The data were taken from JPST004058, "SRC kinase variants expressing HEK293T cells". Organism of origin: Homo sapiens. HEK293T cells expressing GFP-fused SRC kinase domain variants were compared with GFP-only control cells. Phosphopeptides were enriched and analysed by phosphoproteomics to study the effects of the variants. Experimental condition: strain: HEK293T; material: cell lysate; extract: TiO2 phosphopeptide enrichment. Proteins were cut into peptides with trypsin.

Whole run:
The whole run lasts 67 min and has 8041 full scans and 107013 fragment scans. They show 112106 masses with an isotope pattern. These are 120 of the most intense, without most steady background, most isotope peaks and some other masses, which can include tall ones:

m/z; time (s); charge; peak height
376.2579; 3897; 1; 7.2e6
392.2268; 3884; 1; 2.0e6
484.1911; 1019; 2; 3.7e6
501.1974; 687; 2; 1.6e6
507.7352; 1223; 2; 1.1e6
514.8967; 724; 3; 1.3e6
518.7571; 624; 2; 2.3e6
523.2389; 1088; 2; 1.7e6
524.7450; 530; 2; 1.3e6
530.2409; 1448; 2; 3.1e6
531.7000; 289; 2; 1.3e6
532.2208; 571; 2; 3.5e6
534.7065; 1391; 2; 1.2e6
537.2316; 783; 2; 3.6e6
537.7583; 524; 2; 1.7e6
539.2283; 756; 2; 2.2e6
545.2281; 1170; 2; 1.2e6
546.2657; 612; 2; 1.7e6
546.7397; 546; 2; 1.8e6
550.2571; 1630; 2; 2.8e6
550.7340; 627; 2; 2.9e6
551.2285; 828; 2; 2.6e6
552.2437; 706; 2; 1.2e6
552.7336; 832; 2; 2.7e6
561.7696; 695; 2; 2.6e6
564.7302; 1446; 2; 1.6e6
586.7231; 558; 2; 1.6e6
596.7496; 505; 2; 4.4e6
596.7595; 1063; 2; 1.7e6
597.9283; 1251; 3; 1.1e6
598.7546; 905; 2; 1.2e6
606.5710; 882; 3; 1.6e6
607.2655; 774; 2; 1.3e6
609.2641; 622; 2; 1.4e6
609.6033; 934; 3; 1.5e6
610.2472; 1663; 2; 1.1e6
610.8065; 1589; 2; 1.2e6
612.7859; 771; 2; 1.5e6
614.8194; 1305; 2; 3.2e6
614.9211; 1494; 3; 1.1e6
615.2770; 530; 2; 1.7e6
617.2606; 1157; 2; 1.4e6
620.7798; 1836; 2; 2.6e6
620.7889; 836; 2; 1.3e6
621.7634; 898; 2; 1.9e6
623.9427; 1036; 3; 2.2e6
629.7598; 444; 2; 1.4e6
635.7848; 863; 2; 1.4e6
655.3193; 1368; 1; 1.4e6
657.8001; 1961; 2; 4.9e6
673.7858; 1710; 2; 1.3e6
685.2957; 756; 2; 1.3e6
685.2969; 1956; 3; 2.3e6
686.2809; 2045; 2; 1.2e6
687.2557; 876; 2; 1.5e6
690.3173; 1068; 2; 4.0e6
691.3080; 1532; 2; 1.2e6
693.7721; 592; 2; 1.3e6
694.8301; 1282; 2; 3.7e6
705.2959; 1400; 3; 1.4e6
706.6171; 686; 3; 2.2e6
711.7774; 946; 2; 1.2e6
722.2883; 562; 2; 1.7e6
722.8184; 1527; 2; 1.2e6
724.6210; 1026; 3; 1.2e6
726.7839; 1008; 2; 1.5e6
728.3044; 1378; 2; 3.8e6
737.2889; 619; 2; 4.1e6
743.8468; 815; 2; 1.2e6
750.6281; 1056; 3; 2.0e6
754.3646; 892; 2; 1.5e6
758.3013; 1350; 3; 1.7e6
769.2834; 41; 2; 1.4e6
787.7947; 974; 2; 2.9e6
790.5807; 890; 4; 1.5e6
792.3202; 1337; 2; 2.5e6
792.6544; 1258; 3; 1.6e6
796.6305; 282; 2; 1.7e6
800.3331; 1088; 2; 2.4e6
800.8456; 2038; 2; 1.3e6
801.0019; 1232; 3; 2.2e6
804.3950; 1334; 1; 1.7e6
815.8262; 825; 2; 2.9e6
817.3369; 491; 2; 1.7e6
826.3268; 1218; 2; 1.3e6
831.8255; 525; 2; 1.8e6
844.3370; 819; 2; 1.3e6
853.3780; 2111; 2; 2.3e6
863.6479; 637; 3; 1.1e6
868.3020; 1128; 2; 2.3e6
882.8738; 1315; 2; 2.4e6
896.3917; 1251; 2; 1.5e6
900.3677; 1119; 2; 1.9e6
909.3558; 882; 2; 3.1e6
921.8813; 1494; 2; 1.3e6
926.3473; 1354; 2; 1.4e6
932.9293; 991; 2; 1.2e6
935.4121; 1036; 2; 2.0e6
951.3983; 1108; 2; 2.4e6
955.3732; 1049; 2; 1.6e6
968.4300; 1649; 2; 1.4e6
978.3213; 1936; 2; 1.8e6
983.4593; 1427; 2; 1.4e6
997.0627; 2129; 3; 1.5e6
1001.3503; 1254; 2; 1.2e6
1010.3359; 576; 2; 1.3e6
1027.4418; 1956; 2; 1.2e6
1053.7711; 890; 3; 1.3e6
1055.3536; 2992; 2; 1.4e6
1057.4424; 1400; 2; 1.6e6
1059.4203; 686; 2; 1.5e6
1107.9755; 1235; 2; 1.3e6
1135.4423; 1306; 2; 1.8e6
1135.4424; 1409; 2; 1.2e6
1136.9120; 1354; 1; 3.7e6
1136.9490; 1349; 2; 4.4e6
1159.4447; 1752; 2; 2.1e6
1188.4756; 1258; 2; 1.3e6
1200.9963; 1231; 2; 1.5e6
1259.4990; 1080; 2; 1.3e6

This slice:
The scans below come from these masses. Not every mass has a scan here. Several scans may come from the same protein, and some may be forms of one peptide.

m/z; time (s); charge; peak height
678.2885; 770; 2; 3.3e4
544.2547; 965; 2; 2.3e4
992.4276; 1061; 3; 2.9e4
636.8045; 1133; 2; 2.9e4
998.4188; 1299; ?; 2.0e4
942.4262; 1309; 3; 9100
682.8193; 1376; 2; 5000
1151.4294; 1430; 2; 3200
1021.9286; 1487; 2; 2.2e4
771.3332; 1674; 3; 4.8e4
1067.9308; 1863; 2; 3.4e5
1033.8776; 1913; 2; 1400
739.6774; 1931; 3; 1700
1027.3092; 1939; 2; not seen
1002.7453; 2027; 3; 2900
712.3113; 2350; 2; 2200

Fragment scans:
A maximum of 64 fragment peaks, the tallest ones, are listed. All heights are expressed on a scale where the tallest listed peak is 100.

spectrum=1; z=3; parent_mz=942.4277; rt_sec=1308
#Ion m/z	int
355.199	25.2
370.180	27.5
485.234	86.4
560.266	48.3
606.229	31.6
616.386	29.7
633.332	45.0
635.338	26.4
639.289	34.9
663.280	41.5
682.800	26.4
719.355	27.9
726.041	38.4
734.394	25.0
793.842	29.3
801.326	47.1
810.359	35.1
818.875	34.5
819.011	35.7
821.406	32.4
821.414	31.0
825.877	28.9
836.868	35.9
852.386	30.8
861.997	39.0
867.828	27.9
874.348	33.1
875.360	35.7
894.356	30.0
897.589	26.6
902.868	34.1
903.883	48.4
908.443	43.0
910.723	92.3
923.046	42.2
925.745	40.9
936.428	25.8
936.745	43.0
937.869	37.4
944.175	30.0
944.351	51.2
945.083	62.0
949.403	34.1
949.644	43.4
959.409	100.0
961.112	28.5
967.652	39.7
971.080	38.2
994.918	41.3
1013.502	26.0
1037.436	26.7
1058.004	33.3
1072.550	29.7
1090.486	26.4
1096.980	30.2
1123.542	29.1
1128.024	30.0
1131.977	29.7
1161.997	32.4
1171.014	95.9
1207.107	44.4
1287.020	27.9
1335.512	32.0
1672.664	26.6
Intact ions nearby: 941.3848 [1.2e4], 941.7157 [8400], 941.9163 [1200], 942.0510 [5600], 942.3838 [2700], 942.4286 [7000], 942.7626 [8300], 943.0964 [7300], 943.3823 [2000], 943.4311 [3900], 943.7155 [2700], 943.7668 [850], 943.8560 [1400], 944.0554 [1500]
Peak labels: [(355.199, "PEK internal"), (485.234, "b5"), (633.332, "y6"), (639.289, "b12-NH3++"), (801.326, "b15-H2O++"), (821.414, "y8"), (874.348, "b17++"), (894.356, "b18-NH3++"), (902.868, "b18++"), (908.443, "y9"), (936.428, "precursor-H2O+++"), (936.745, "precursor-NH3+++"), (959.409, "b19++"), (1037.436, "b21-H2O++"), (1096.980, "b22++"), (1131.977, "b23-NH3++"), (1161.997, "y23-H2O++"), (1171.014, "y23++"), (1672.664, "b16-H2O")]
Potential peptides:
  VNEAAPEKPQDDS(ph)GTAGGISSTSASVNR | very low
  VNEAAPEKPQDDSGT(ph)AGGISSTSASVNR | very low
Too few site-determining ions to place the modification firmly.
Protein: E3 ubiquitin-protein ligase UBR4 (UBR4, Q5T4S7), if the peptide is right

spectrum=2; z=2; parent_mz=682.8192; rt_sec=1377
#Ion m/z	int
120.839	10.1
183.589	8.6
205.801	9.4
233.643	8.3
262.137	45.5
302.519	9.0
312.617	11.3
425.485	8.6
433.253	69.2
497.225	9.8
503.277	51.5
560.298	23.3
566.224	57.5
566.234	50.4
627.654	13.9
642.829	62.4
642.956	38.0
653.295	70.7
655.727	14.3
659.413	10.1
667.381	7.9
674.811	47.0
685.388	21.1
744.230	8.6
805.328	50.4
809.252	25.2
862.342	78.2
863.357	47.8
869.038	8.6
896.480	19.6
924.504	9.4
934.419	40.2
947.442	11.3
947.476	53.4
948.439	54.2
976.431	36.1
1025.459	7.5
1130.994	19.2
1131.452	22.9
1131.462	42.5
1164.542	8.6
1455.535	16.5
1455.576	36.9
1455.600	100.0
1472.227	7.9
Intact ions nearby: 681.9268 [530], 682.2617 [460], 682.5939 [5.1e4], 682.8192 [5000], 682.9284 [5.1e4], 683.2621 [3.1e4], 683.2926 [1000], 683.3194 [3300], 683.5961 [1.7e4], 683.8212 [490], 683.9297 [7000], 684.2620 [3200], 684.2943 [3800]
Peak labels: [(262.137, "y2"), (433.253, "b3"), (503.277, "y4"), (560.298, "y5"), (805.328, "b5"), (862.342, "b6")]
Potential peptides:
  RLYY(ph)EGLQDK | high
Protein: Hepatocyte growth factor-regulated tyrosine kinase substrate (HGS, O14964)

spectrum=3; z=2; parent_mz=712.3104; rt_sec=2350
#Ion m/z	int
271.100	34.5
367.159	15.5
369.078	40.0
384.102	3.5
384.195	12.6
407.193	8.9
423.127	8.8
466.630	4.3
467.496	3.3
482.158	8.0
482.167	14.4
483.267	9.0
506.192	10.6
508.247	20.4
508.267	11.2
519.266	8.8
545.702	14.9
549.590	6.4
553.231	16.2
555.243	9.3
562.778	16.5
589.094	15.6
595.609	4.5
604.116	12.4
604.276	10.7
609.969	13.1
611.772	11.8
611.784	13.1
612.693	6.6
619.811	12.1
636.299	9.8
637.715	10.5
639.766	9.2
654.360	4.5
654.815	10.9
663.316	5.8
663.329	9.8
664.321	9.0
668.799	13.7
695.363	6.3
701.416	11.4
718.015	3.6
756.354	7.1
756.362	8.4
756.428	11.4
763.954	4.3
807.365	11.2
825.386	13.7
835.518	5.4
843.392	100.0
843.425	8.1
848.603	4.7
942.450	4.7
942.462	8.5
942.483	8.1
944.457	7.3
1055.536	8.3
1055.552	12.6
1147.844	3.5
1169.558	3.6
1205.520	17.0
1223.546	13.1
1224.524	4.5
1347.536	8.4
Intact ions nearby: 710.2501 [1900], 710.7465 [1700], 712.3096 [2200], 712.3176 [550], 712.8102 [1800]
Peak labels: [(271.100, "b3-H3PO4"), (369.078, "b3"), (384.195, "b4-H3PO4"), (407.193, "y3"), (482.167, "b4"), (508.247, "y4"), (519.266, "y9-H2O++"), (562.778, "y10-H3PO4++"), (611.772, "y10++"), (619.811, "y11-H3PO4++"), (663.329, "precursor-H3PO4++"), (668.799, "y11++"), (756.362, "y6"), (825.386, "y7-H2O"), (843.392, "y7"), (942.462, "y8"), (1055.552, "y9"), (1205.520, "y10-NH3")]
Potential peptides:
  SNS(ph)LVSTFTMEK | high
Protein: Pleckstrin homology domain-containing family A member 1 (PLEKHA1, Q9HB21)

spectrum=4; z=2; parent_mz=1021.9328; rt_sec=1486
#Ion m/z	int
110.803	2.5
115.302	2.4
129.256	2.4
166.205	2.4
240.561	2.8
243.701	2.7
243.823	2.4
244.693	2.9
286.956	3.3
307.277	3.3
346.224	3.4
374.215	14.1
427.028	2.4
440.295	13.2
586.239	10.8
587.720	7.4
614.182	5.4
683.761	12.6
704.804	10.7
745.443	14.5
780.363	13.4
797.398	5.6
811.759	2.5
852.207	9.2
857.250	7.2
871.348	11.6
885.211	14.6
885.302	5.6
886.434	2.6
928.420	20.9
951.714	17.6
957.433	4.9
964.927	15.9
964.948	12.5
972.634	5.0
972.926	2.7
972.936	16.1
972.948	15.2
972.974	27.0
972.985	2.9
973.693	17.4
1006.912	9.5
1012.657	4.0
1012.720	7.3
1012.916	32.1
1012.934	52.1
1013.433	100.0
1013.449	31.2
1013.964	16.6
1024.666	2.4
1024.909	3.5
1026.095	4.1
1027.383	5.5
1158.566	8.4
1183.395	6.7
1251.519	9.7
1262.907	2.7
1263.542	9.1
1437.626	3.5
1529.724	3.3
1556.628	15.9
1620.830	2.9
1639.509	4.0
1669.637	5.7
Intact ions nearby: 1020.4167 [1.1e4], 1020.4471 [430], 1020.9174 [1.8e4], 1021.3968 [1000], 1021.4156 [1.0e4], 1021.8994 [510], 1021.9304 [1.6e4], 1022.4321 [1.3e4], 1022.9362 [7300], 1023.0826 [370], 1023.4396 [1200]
Peak labels: [(374.215, "y3"), (780.363, "y7"), (885.302, "b8"), (972.948, "precursor-H3PO4++"), (1012.934, "precursor-H2O++"), (1013.433, "precursor-H2O++ M+1"), (1158.566, "y10"), (1669.637, "b15")]
Potential peptides:
  ESSNSVS(ph)NHQLSGFDQAR | very low
  ESSNS(ph)VSNHQLSGFDQAR | very low
  ESS(ph)NSVSNHQLSGFDQAR | very low
  ES(ph)SNSVSNHQLSGFDQAR | very low
Too few site-determining ions to place the modification firmly.
Protein: HBS1-like protein (HBS1L, Q9Y450), if the peptide is right

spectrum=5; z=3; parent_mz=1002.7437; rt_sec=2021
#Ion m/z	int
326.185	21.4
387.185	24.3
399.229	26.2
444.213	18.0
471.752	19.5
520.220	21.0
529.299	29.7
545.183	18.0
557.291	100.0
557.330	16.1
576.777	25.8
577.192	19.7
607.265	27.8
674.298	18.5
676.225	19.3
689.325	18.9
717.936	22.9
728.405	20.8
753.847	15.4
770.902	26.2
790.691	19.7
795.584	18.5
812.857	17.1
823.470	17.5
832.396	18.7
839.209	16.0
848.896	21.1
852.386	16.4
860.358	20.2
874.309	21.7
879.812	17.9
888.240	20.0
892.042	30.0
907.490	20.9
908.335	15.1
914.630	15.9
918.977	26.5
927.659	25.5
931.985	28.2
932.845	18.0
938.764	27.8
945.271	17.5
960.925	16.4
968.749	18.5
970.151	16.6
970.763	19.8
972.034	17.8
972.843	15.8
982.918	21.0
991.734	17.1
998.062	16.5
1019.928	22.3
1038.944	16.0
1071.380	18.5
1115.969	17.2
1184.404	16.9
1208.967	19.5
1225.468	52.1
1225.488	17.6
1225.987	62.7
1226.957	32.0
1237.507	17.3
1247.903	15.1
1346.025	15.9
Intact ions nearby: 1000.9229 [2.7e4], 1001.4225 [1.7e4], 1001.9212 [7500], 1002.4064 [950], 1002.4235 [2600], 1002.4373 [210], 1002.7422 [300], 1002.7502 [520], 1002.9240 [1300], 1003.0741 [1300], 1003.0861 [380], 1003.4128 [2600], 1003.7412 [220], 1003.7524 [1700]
Peak labels: [(387.185, "b4"), (444.213, "b5"), (529.299, "a6"), (557.291, "b6"), (607.265, "y10++"), (1071.380, "y17++"), (1225.468, "y20++")]
Potential peptides:
  TGDLGIPPNPEDRS(ph)PS(ph)PEPIY(ph)NSEGK | very low
  TGDLGIPPNPEDRS(ph)PS(ph)PEPIYNS(ph)EGK | very low
  TGDLGIPPNPEDRSPS(ph)PEPIY(ph)NS(ph)EGK | very low
Too few site-determining ions to place the modification firmly.
Protein: Splicing factor 1 (SF1, Q15637), if the peptide is right

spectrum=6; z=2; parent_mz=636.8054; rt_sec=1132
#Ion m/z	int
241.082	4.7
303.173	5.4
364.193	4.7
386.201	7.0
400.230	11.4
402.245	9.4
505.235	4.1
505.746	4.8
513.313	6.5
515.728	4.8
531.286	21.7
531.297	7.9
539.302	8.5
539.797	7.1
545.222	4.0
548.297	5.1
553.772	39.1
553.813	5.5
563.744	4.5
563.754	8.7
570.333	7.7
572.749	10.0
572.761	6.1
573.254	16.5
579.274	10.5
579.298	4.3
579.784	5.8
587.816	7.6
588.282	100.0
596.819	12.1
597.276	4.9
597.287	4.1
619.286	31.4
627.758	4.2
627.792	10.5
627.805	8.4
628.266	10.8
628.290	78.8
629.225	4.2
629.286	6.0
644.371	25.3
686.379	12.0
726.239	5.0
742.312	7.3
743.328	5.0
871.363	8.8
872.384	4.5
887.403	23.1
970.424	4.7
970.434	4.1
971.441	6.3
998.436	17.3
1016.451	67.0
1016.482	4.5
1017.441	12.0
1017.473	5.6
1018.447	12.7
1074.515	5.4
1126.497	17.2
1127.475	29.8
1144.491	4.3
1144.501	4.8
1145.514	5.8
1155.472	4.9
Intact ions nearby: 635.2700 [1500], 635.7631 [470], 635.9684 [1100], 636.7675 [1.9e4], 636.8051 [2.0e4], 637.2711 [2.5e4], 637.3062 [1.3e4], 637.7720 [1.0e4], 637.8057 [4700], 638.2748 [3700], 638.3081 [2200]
Peak labels: [(303.173, "y2"), (386.201, "b3"), (402.245, "y3"), (531.286, "y4"), (563.754, "y8-H2O++"), (572.761, "y8++"), (587.816, "precursor-H3PO4++"), (627.792, "precursor-H2O++"), (628.290, "precursor-NH3++"), (629.225, "b4"), (644.371, "y5"), (742.312, "b5"), (871.363, "b6"), (887.403, "y6"), (970.424, "b7"), (998.436, "y7-H2O"), (1016.451, "y7"), (1126.497, "y8-H2O"), (1127.475, "y8-NH3"), (1144.501, "y8"), (1145.514, "y8 M+1")]
Potential peptides:
  KQEY(ph)LEVQR | very high
Protein: Hepatocyte growth factor-regulated tyrosine kinase substrate (HGS, O14964)

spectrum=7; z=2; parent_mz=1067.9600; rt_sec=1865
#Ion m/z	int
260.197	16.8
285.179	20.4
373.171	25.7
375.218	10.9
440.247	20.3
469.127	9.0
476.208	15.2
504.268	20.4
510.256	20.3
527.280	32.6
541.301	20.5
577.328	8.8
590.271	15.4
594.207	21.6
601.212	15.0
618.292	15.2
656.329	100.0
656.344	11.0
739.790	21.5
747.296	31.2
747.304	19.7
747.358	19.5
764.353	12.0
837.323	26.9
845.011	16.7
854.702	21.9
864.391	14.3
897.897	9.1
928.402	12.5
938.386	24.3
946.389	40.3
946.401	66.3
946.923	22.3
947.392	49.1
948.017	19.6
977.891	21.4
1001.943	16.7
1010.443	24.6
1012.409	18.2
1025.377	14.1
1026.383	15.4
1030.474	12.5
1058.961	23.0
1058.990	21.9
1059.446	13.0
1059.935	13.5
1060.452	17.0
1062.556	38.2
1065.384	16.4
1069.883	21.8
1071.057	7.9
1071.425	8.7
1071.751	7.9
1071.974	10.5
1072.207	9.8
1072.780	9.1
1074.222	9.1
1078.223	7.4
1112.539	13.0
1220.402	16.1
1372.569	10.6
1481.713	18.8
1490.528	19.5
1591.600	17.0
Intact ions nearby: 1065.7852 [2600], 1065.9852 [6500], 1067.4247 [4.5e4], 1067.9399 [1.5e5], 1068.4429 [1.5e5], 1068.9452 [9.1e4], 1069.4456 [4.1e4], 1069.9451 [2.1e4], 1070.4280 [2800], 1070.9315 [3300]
Peak labels: [(260.197, "y2"), (375.218, "y3"), (504.268, "y4"), (510.256, "b5-NH3"), (527.280, "b5"), (656.329, "b6"), (747.296, "y5"), (946.401, "y15++"), (1001.943, "y16-NH3++"), (1010.443, "y16++"), (1025.377, "y7"), (1026.383, "y7 M+1"), (1058.961, "precursor-H2O++"), (1059.446, "precursor-NH3++"), (1591.600, "y12-NH3")]
Potential peptides:
  DKPSVEPVEEYDY(ph)EDLK | high
  DKPSVEPVEEY(ph)DYEDLK | very low
Too few site-determining ions to place the modification firmly.
Protein: HBS1-like protein (HBS1L, Q9Y450)

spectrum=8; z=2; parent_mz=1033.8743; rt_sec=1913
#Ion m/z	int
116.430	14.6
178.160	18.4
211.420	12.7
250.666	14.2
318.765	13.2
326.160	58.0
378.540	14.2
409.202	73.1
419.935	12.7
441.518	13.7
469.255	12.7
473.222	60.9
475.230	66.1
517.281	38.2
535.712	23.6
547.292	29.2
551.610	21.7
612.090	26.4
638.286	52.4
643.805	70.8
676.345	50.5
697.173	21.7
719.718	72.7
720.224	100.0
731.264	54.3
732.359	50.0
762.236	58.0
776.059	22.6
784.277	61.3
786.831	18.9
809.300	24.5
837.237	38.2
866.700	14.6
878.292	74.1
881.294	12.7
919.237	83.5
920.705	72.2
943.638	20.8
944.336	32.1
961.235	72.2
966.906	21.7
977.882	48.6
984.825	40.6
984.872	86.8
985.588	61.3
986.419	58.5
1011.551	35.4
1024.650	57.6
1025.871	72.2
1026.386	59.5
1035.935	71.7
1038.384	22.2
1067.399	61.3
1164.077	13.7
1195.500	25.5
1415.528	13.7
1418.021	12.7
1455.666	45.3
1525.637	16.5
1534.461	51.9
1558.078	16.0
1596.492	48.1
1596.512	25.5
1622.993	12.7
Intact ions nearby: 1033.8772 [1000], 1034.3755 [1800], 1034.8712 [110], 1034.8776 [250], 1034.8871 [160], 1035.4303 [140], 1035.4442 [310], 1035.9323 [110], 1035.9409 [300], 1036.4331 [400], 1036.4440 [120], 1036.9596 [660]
Peak labels: [(473.222, "y4"), (732.359, "y6"), (809.300, "b7"), (984.872, "precursor-H3PO4++")]
Potential peptides:
  FSEDSQDS(ph)DDEKMPDLE | low
  FSEDS(ph)QDSDDEKMPDLE | very low
Too few site-determining ions to place the modification firmly.
Protein: a variant or close relative of Prostaglandin E synthase 3 (PTGES3, Q15185), if the peptide is right

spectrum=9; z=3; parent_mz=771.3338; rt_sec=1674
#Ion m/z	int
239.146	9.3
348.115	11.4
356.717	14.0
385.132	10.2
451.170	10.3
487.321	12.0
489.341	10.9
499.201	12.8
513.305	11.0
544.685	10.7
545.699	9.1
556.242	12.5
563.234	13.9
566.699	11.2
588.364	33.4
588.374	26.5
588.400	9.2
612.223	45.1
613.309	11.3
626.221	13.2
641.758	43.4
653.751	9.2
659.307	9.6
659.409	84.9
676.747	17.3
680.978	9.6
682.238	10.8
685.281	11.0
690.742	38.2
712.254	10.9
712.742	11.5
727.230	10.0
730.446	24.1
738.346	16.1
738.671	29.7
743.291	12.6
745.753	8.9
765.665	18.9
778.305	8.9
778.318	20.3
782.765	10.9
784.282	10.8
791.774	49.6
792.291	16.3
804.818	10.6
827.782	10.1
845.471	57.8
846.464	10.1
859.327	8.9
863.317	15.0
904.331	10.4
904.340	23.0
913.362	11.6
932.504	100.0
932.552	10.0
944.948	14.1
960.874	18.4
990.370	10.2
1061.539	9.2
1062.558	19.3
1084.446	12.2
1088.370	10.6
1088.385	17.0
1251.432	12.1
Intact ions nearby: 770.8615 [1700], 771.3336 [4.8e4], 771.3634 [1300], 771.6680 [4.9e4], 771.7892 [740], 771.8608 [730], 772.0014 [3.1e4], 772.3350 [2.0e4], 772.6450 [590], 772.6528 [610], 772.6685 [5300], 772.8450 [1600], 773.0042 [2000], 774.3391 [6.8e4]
Peak labels: [(356.717, "y7-H2O++"), (487.321, "y4"), (544.685, "b10++"), (588.374, "y5"), (626.221, "b11++"), (641.758, "b12-H3PO4++"), (659.409, "y6"), (682.238, "b12-NH3++"), (685.281, "b13-H3PO4++"), (690.742, "b12++"), (712.254, "b7-NH3"), (730.446, "y7"), (738.671, "precursor-H3PO4+++"), (765.665, "precursor-NH3+++"), (778.305, "b15-H3PO4++"), (782.765, "b14-H2O++"), (791.774, "b14++"), (845.471, "y8"), (904.331, "b17-H2O++"), (932.504, "y9"), (960.874, "b18-H2O++"), (1061.539, "y10"), (1088.385, "b10"), (1251.432, "b11")]
Potential peptides:
  TGSTS(ph)SKEDDYESDAATIVQK | very low
  T(ph)GSTSSKEDDYESDAATIVQK | very low
  TGSTSS(ph)KEDDYESDAATIVQK | very low
  TGS(ph)TSSKEDDYESDAATIVQK | very low
Too few site-determining ions to place the modification firmly.
Protein: E3 ubiquitin-protein ligase UBR4 (UBR4, Q5T4S7), if the peptide is right

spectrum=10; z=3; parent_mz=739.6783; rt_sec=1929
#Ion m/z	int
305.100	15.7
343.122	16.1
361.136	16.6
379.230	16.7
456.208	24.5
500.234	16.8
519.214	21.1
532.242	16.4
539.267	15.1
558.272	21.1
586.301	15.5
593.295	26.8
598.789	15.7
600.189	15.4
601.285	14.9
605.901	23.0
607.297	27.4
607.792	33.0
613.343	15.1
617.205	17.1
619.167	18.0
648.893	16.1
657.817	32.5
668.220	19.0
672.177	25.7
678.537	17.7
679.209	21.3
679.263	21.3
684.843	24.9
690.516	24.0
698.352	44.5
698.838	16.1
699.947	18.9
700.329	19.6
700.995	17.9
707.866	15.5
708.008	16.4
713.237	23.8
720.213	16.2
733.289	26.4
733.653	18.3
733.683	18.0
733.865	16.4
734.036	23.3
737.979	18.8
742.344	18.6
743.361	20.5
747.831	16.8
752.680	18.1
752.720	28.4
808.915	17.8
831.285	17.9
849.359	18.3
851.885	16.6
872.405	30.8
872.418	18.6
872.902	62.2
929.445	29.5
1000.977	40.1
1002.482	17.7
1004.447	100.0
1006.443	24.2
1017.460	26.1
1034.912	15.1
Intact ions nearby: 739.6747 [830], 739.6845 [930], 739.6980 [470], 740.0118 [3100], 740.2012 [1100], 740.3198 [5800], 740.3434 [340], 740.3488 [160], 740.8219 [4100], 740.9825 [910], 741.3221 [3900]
Peak labels: [(343.122, "b4-H2O"), (361.136, "b4"), (456.208, "b5-H2O"), (500.234, "b10-H2O++"), (607.297, "b12++"), (657.817, "b13++"), (698.352, "b14-H2O++"), (698.838, "b14-NH3++"), (733.683, "precursor-H2O+++"), (733.865, "b15-H2O++"), (872.405, "y15++"), (872.902, "y15++ M+1"), (1000.977, "y18++"), (1004.447, "y8"), (1017.460, "b10")]
Potential peptides:
  TDGSISGDRQPVTVADY(ph)ISR | high
Protein: RNA-binding protein FXR2 (FXR2, P51116)

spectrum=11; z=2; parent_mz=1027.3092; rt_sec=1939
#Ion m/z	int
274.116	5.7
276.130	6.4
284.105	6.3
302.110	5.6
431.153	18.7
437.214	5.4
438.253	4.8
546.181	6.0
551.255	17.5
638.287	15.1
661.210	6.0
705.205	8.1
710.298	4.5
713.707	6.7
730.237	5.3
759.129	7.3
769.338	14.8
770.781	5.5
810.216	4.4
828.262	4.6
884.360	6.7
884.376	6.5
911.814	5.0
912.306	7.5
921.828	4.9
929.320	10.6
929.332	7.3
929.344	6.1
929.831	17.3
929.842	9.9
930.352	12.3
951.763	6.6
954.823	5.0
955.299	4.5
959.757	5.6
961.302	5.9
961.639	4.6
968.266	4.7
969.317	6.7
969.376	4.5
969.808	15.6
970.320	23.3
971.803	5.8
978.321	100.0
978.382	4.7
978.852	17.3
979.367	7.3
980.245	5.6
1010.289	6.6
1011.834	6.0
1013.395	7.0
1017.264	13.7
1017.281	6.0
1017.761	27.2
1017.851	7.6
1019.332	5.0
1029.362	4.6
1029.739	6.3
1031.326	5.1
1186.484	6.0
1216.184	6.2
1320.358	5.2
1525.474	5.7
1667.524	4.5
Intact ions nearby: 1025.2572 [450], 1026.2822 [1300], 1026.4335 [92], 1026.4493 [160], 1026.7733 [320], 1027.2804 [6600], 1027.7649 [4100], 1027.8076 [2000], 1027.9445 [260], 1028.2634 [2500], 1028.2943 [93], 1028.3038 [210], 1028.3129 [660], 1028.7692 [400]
Peak labels: [(274.116, "a2"), (284.105, "b2-H2O"), (302.110, "b2"), (431.153, "b3"), (437.214, "y3"), (546.181, "b4"), (551.255, "y4"), (661.210, "b5"), (730.237, "b6-H3PO4"), (1017.281, "precursor-H2O++")]
Potential peptides:
  DWEDDS(ph)DEDM(ox)S(ph)NFDR via the M+2 peak | moderate
Protein: Prostaglandin E synthase 3 (PTGES3, Q15185), if the peptide is right

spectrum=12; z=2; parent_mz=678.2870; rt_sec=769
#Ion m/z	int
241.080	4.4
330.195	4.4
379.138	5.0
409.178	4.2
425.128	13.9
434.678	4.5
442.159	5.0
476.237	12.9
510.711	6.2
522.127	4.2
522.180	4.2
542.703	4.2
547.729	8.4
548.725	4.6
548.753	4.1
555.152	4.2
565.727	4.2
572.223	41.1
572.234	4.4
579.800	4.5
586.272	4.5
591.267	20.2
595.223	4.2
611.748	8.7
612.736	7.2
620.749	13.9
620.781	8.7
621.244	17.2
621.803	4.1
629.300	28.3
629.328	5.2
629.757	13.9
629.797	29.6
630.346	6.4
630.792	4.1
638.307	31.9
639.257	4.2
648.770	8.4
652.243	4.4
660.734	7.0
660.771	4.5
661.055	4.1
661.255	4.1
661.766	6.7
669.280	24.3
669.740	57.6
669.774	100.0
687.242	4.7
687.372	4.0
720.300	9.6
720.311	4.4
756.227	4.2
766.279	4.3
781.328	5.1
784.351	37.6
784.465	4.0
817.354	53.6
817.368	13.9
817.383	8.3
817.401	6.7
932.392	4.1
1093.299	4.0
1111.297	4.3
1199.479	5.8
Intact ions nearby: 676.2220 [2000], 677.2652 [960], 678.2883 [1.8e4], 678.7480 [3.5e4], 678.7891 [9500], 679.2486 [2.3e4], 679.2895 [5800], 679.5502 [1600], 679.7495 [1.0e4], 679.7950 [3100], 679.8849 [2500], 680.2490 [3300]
Peak labels: [(542.703, "b9++"), (547.729, "y9++"), (572.223, "y4"), (629.300, "precursor-H3PO4++"), (629.797, "precursor-H3PO4++ M+1"), (669.280, "precursor-H2O++"), (669.774, "precursor-NH3++"), (687.242, "y5"), (784.351, "b7")]
Potential peptides:
  NFGGHRDY(ph)GPR | high
Protein: TATA-binding protein-associated factor 2N (TAF15, Q92804)

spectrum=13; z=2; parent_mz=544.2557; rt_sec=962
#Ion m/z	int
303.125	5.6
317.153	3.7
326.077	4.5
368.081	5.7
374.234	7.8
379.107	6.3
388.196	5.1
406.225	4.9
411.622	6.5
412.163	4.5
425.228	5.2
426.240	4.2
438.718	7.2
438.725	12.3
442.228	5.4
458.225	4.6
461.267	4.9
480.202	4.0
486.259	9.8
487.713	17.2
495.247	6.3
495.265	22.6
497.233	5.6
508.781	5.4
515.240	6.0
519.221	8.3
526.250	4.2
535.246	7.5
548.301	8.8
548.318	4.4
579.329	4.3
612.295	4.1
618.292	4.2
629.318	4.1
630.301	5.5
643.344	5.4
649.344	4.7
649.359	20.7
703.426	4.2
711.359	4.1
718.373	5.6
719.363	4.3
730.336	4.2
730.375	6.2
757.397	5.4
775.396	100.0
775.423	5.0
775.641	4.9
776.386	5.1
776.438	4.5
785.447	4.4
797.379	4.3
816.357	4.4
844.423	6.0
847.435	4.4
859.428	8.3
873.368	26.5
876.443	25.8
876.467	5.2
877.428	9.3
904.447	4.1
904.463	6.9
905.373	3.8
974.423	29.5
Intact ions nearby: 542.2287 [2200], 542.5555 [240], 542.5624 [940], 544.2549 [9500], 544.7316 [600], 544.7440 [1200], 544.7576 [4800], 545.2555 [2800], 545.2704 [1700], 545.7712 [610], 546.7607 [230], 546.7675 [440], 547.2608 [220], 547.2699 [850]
Peak labels: [(326.077, "TGS(ph) internal"), (374.234, "y3"), (388.196, "y8-H3PO4++"), (438.725, "y9-H3PO4++"), (442.228, "b5-H3PO4"), (461.267, "y4"), (487.713, "y9++"), (495.265, "precursor-H3PO4++"), (535.246, "precursor-H2O++"), (548.301, "y5"), (649.359, "y6"), (718.373, "y7-H3PO4"), (775.396, "y8-H3PO4"), (816.357, "y7"), (873.368, "y8"), (876.443, "y9-H3PO4"), (974.423, "y9")]
Potential peptides:
  LTGS(ph)TSSLNK | high
Protein: Exocyst complex component 1 (EXOC1, Q9NV70)

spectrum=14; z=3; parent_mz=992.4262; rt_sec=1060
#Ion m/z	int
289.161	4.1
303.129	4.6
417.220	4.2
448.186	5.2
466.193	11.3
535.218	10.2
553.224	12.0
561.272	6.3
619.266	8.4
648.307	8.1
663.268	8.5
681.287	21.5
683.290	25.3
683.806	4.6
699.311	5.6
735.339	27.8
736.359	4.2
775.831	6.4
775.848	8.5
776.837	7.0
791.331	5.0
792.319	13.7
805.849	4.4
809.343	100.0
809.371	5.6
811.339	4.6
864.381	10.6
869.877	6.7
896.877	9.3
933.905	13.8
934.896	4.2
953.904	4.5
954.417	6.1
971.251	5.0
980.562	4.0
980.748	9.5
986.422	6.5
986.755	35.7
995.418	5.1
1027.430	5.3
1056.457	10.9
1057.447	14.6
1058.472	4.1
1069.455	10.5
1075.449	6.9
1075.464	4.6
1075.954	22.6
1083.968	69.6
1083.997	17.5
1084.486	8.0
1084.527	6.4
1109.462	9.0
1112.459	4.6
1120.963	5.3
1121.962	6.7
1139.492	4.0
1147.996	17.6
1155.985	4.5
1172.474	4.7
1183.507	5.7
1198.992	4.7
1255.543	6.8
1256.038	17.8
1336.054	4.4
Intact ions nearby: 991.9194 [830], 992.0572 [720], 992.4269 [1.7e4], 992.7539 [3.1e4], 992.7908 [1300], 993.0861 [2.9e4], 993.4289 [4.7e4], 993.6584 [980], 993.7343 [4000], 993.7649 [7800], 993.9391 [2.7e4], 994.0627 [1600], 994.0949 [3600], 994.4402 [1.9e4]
Peak labels: [(289.161, "y3"), (303.129, "b3"), (417.220, "y4"), (448.186, "b4-H2O"), (466.193, "b4"), (535.218, "b5-H2O"), (553.224, "b5"), (561.272, "y6"), (619.266, "y12++"), (648.307, "y7"), (663.268, "b6-H2O"), (681.287, "b6"), (683.290, "y13++"), (735.339, "y8"), (775.831, "y15++"), (791.331, "b7-H2O"), (792.319, "b7-NH3"), (809.343, "b7"), (864.381, "y9"), (896.877, "y17++"), (953.904, "y18++"), (986.422, "precursor-H2O+++"), (986.755, "precursor-NH3+++"), (995.418, "y10"), (1069.455, "b9"), (1075.449, "y20-NH3++"), (1083.968, "y20++"), (1109.462, "y11"), (1139.492, "y21-NH3++"), (1147.996, "y21++"), (1183.507, "b10"), (1255.543, "y23++"), (1256.038, "y23++ M+1")]
Potential peptides:
  QSSYSQQPYNNQGQQQNMESSGSQGGR | very high
Protein: TATA-binding protein-associated factor 2N (TAF15, Q92804)

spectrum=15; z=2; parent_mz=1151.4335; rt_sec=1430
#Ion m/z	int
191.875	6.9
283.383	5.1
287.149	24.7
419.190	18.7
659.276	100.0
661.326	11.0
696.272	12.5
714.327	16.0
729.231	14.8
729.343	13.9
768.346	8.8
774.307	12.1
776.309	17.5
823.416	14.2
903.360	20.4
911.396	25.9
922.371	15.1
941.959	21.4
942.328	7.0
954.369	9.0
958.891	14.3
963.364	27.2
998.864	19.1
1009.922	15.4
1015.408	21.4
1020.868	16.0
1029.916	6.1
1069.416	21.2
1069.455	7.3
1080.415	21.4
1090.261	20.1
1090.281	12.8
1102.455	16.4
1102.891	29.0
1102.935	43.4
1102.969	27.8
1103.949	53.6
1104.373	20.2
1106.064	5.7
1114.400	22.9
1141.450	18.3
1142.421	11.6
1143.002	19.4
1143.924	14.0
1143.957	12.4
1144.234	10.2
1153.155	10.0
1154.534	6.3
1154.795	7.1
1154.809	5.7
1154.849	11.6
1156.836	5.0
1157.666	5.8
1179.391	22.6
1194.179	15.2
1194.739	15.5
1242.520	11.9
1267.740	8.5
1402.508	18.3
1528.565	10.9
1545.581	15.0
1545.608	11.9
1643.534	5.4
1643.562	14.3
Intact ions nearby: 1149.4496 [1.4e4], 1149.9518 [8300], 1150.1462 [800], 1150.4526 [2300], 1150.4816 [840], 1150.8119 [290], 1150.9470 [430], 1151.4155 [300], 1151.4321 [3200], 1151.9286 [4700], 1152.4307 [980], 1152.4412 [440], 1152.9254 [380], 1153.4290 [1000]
Peak labels: [(659.276, "y6"), (696.272, "b6"), (774.307, "y7"), (954.369, "b8"), (963.364, "b17++"), (1102.455, "precursor-H3PO4++"), (1142.421, "precursor-H2O++"), (1528.565, "b13"), (1545.581, "b14-H3PO4"), (1643.562, "b14")]
Potential peptides:
  RVSADS(ph)EEDSDEQDPGQWDG | low
  RVS(ph)ADSEEDSDEQDPGQWDG | very low
Too few site-determining ions to place the modification firmly.
Protein: WASP homolog-associated protein with actin, membranes and microtubules (WHAMM, Q8TF30)

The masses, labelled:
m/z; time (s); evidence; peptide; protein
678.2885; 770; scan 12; NFGGHRDY(ph)GPR; TAF15
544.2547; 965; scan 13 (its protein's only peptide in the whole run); LTGS(ph)TSSLNK; EXOC1 (rests on one peptide)
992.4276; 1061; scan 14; QSSYSQQPYNNQGQQQNMESSGSQGGR; TAF15
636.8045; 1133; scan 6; KQEY(ph)LEVQR; HGS
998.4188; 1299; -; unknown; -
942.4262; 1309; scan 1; VNEAAPEKPQDDS(ph)GTAGGISSTSASVNR (only a guess); UBR4, if the peptide is right
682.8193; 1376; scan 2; RLYY(ph)EGLQDK; HGS
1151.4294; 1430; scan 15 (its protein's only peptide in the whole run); RVSADS(ph)EEDSDEQDPGQWDG (site uncertain); WHAMM (rests on one peptide)
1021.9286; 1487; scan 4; ESSNSVS(ph)NHQLSGFDQAR (only a guess); HBS1L, if the peptide is right
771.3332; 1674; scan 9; TGSTS(ph)SKEDDYESDAATIVQK (only a guess); UBR4, if the peptide is right
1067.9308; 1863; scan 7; DKPSVEPVEEYDY(ph)EDLK (site uncertain); HBS1L
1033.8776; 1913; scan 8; FSEDSQDS(ph)DDEKMPDLE (only a guess); a variant or close relative of PTGES3, if the peptide is right
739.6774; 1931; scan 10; TDGSISGDRQPVTVADY(ph)ISR; FXR2
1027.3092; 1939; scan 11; DWEDDS(ph)DEDM(ox)S(ph)NFDR via the M+2 peak (uncertain); PTGES3, if the peptide is right
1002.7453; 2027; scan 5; TGDLGIPPNPEDRS(ph)PS(ph)PEPIY(ph)NSEGK (only a guess); SF1, if the peptide is right
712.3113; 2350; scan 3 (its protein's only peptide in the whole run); SNS(ph)LVSTFTMEK; PLEKHA1 (rests on one peptide)

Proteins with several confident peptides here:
- Scans 2 and 6: 2 peptides of Hepatocyte growth factor-regulated tyrosine kinase substrate (HGS, O14964). These scans cover residues 464-473 and 521-529 of its 777 residues.
- Scans 12 and 14: 2 peptides of TATA-binding protein-associated factor 2N (TAF15, Q92804). These scans cover residues 75-101 and 211-221 of its 592 residues.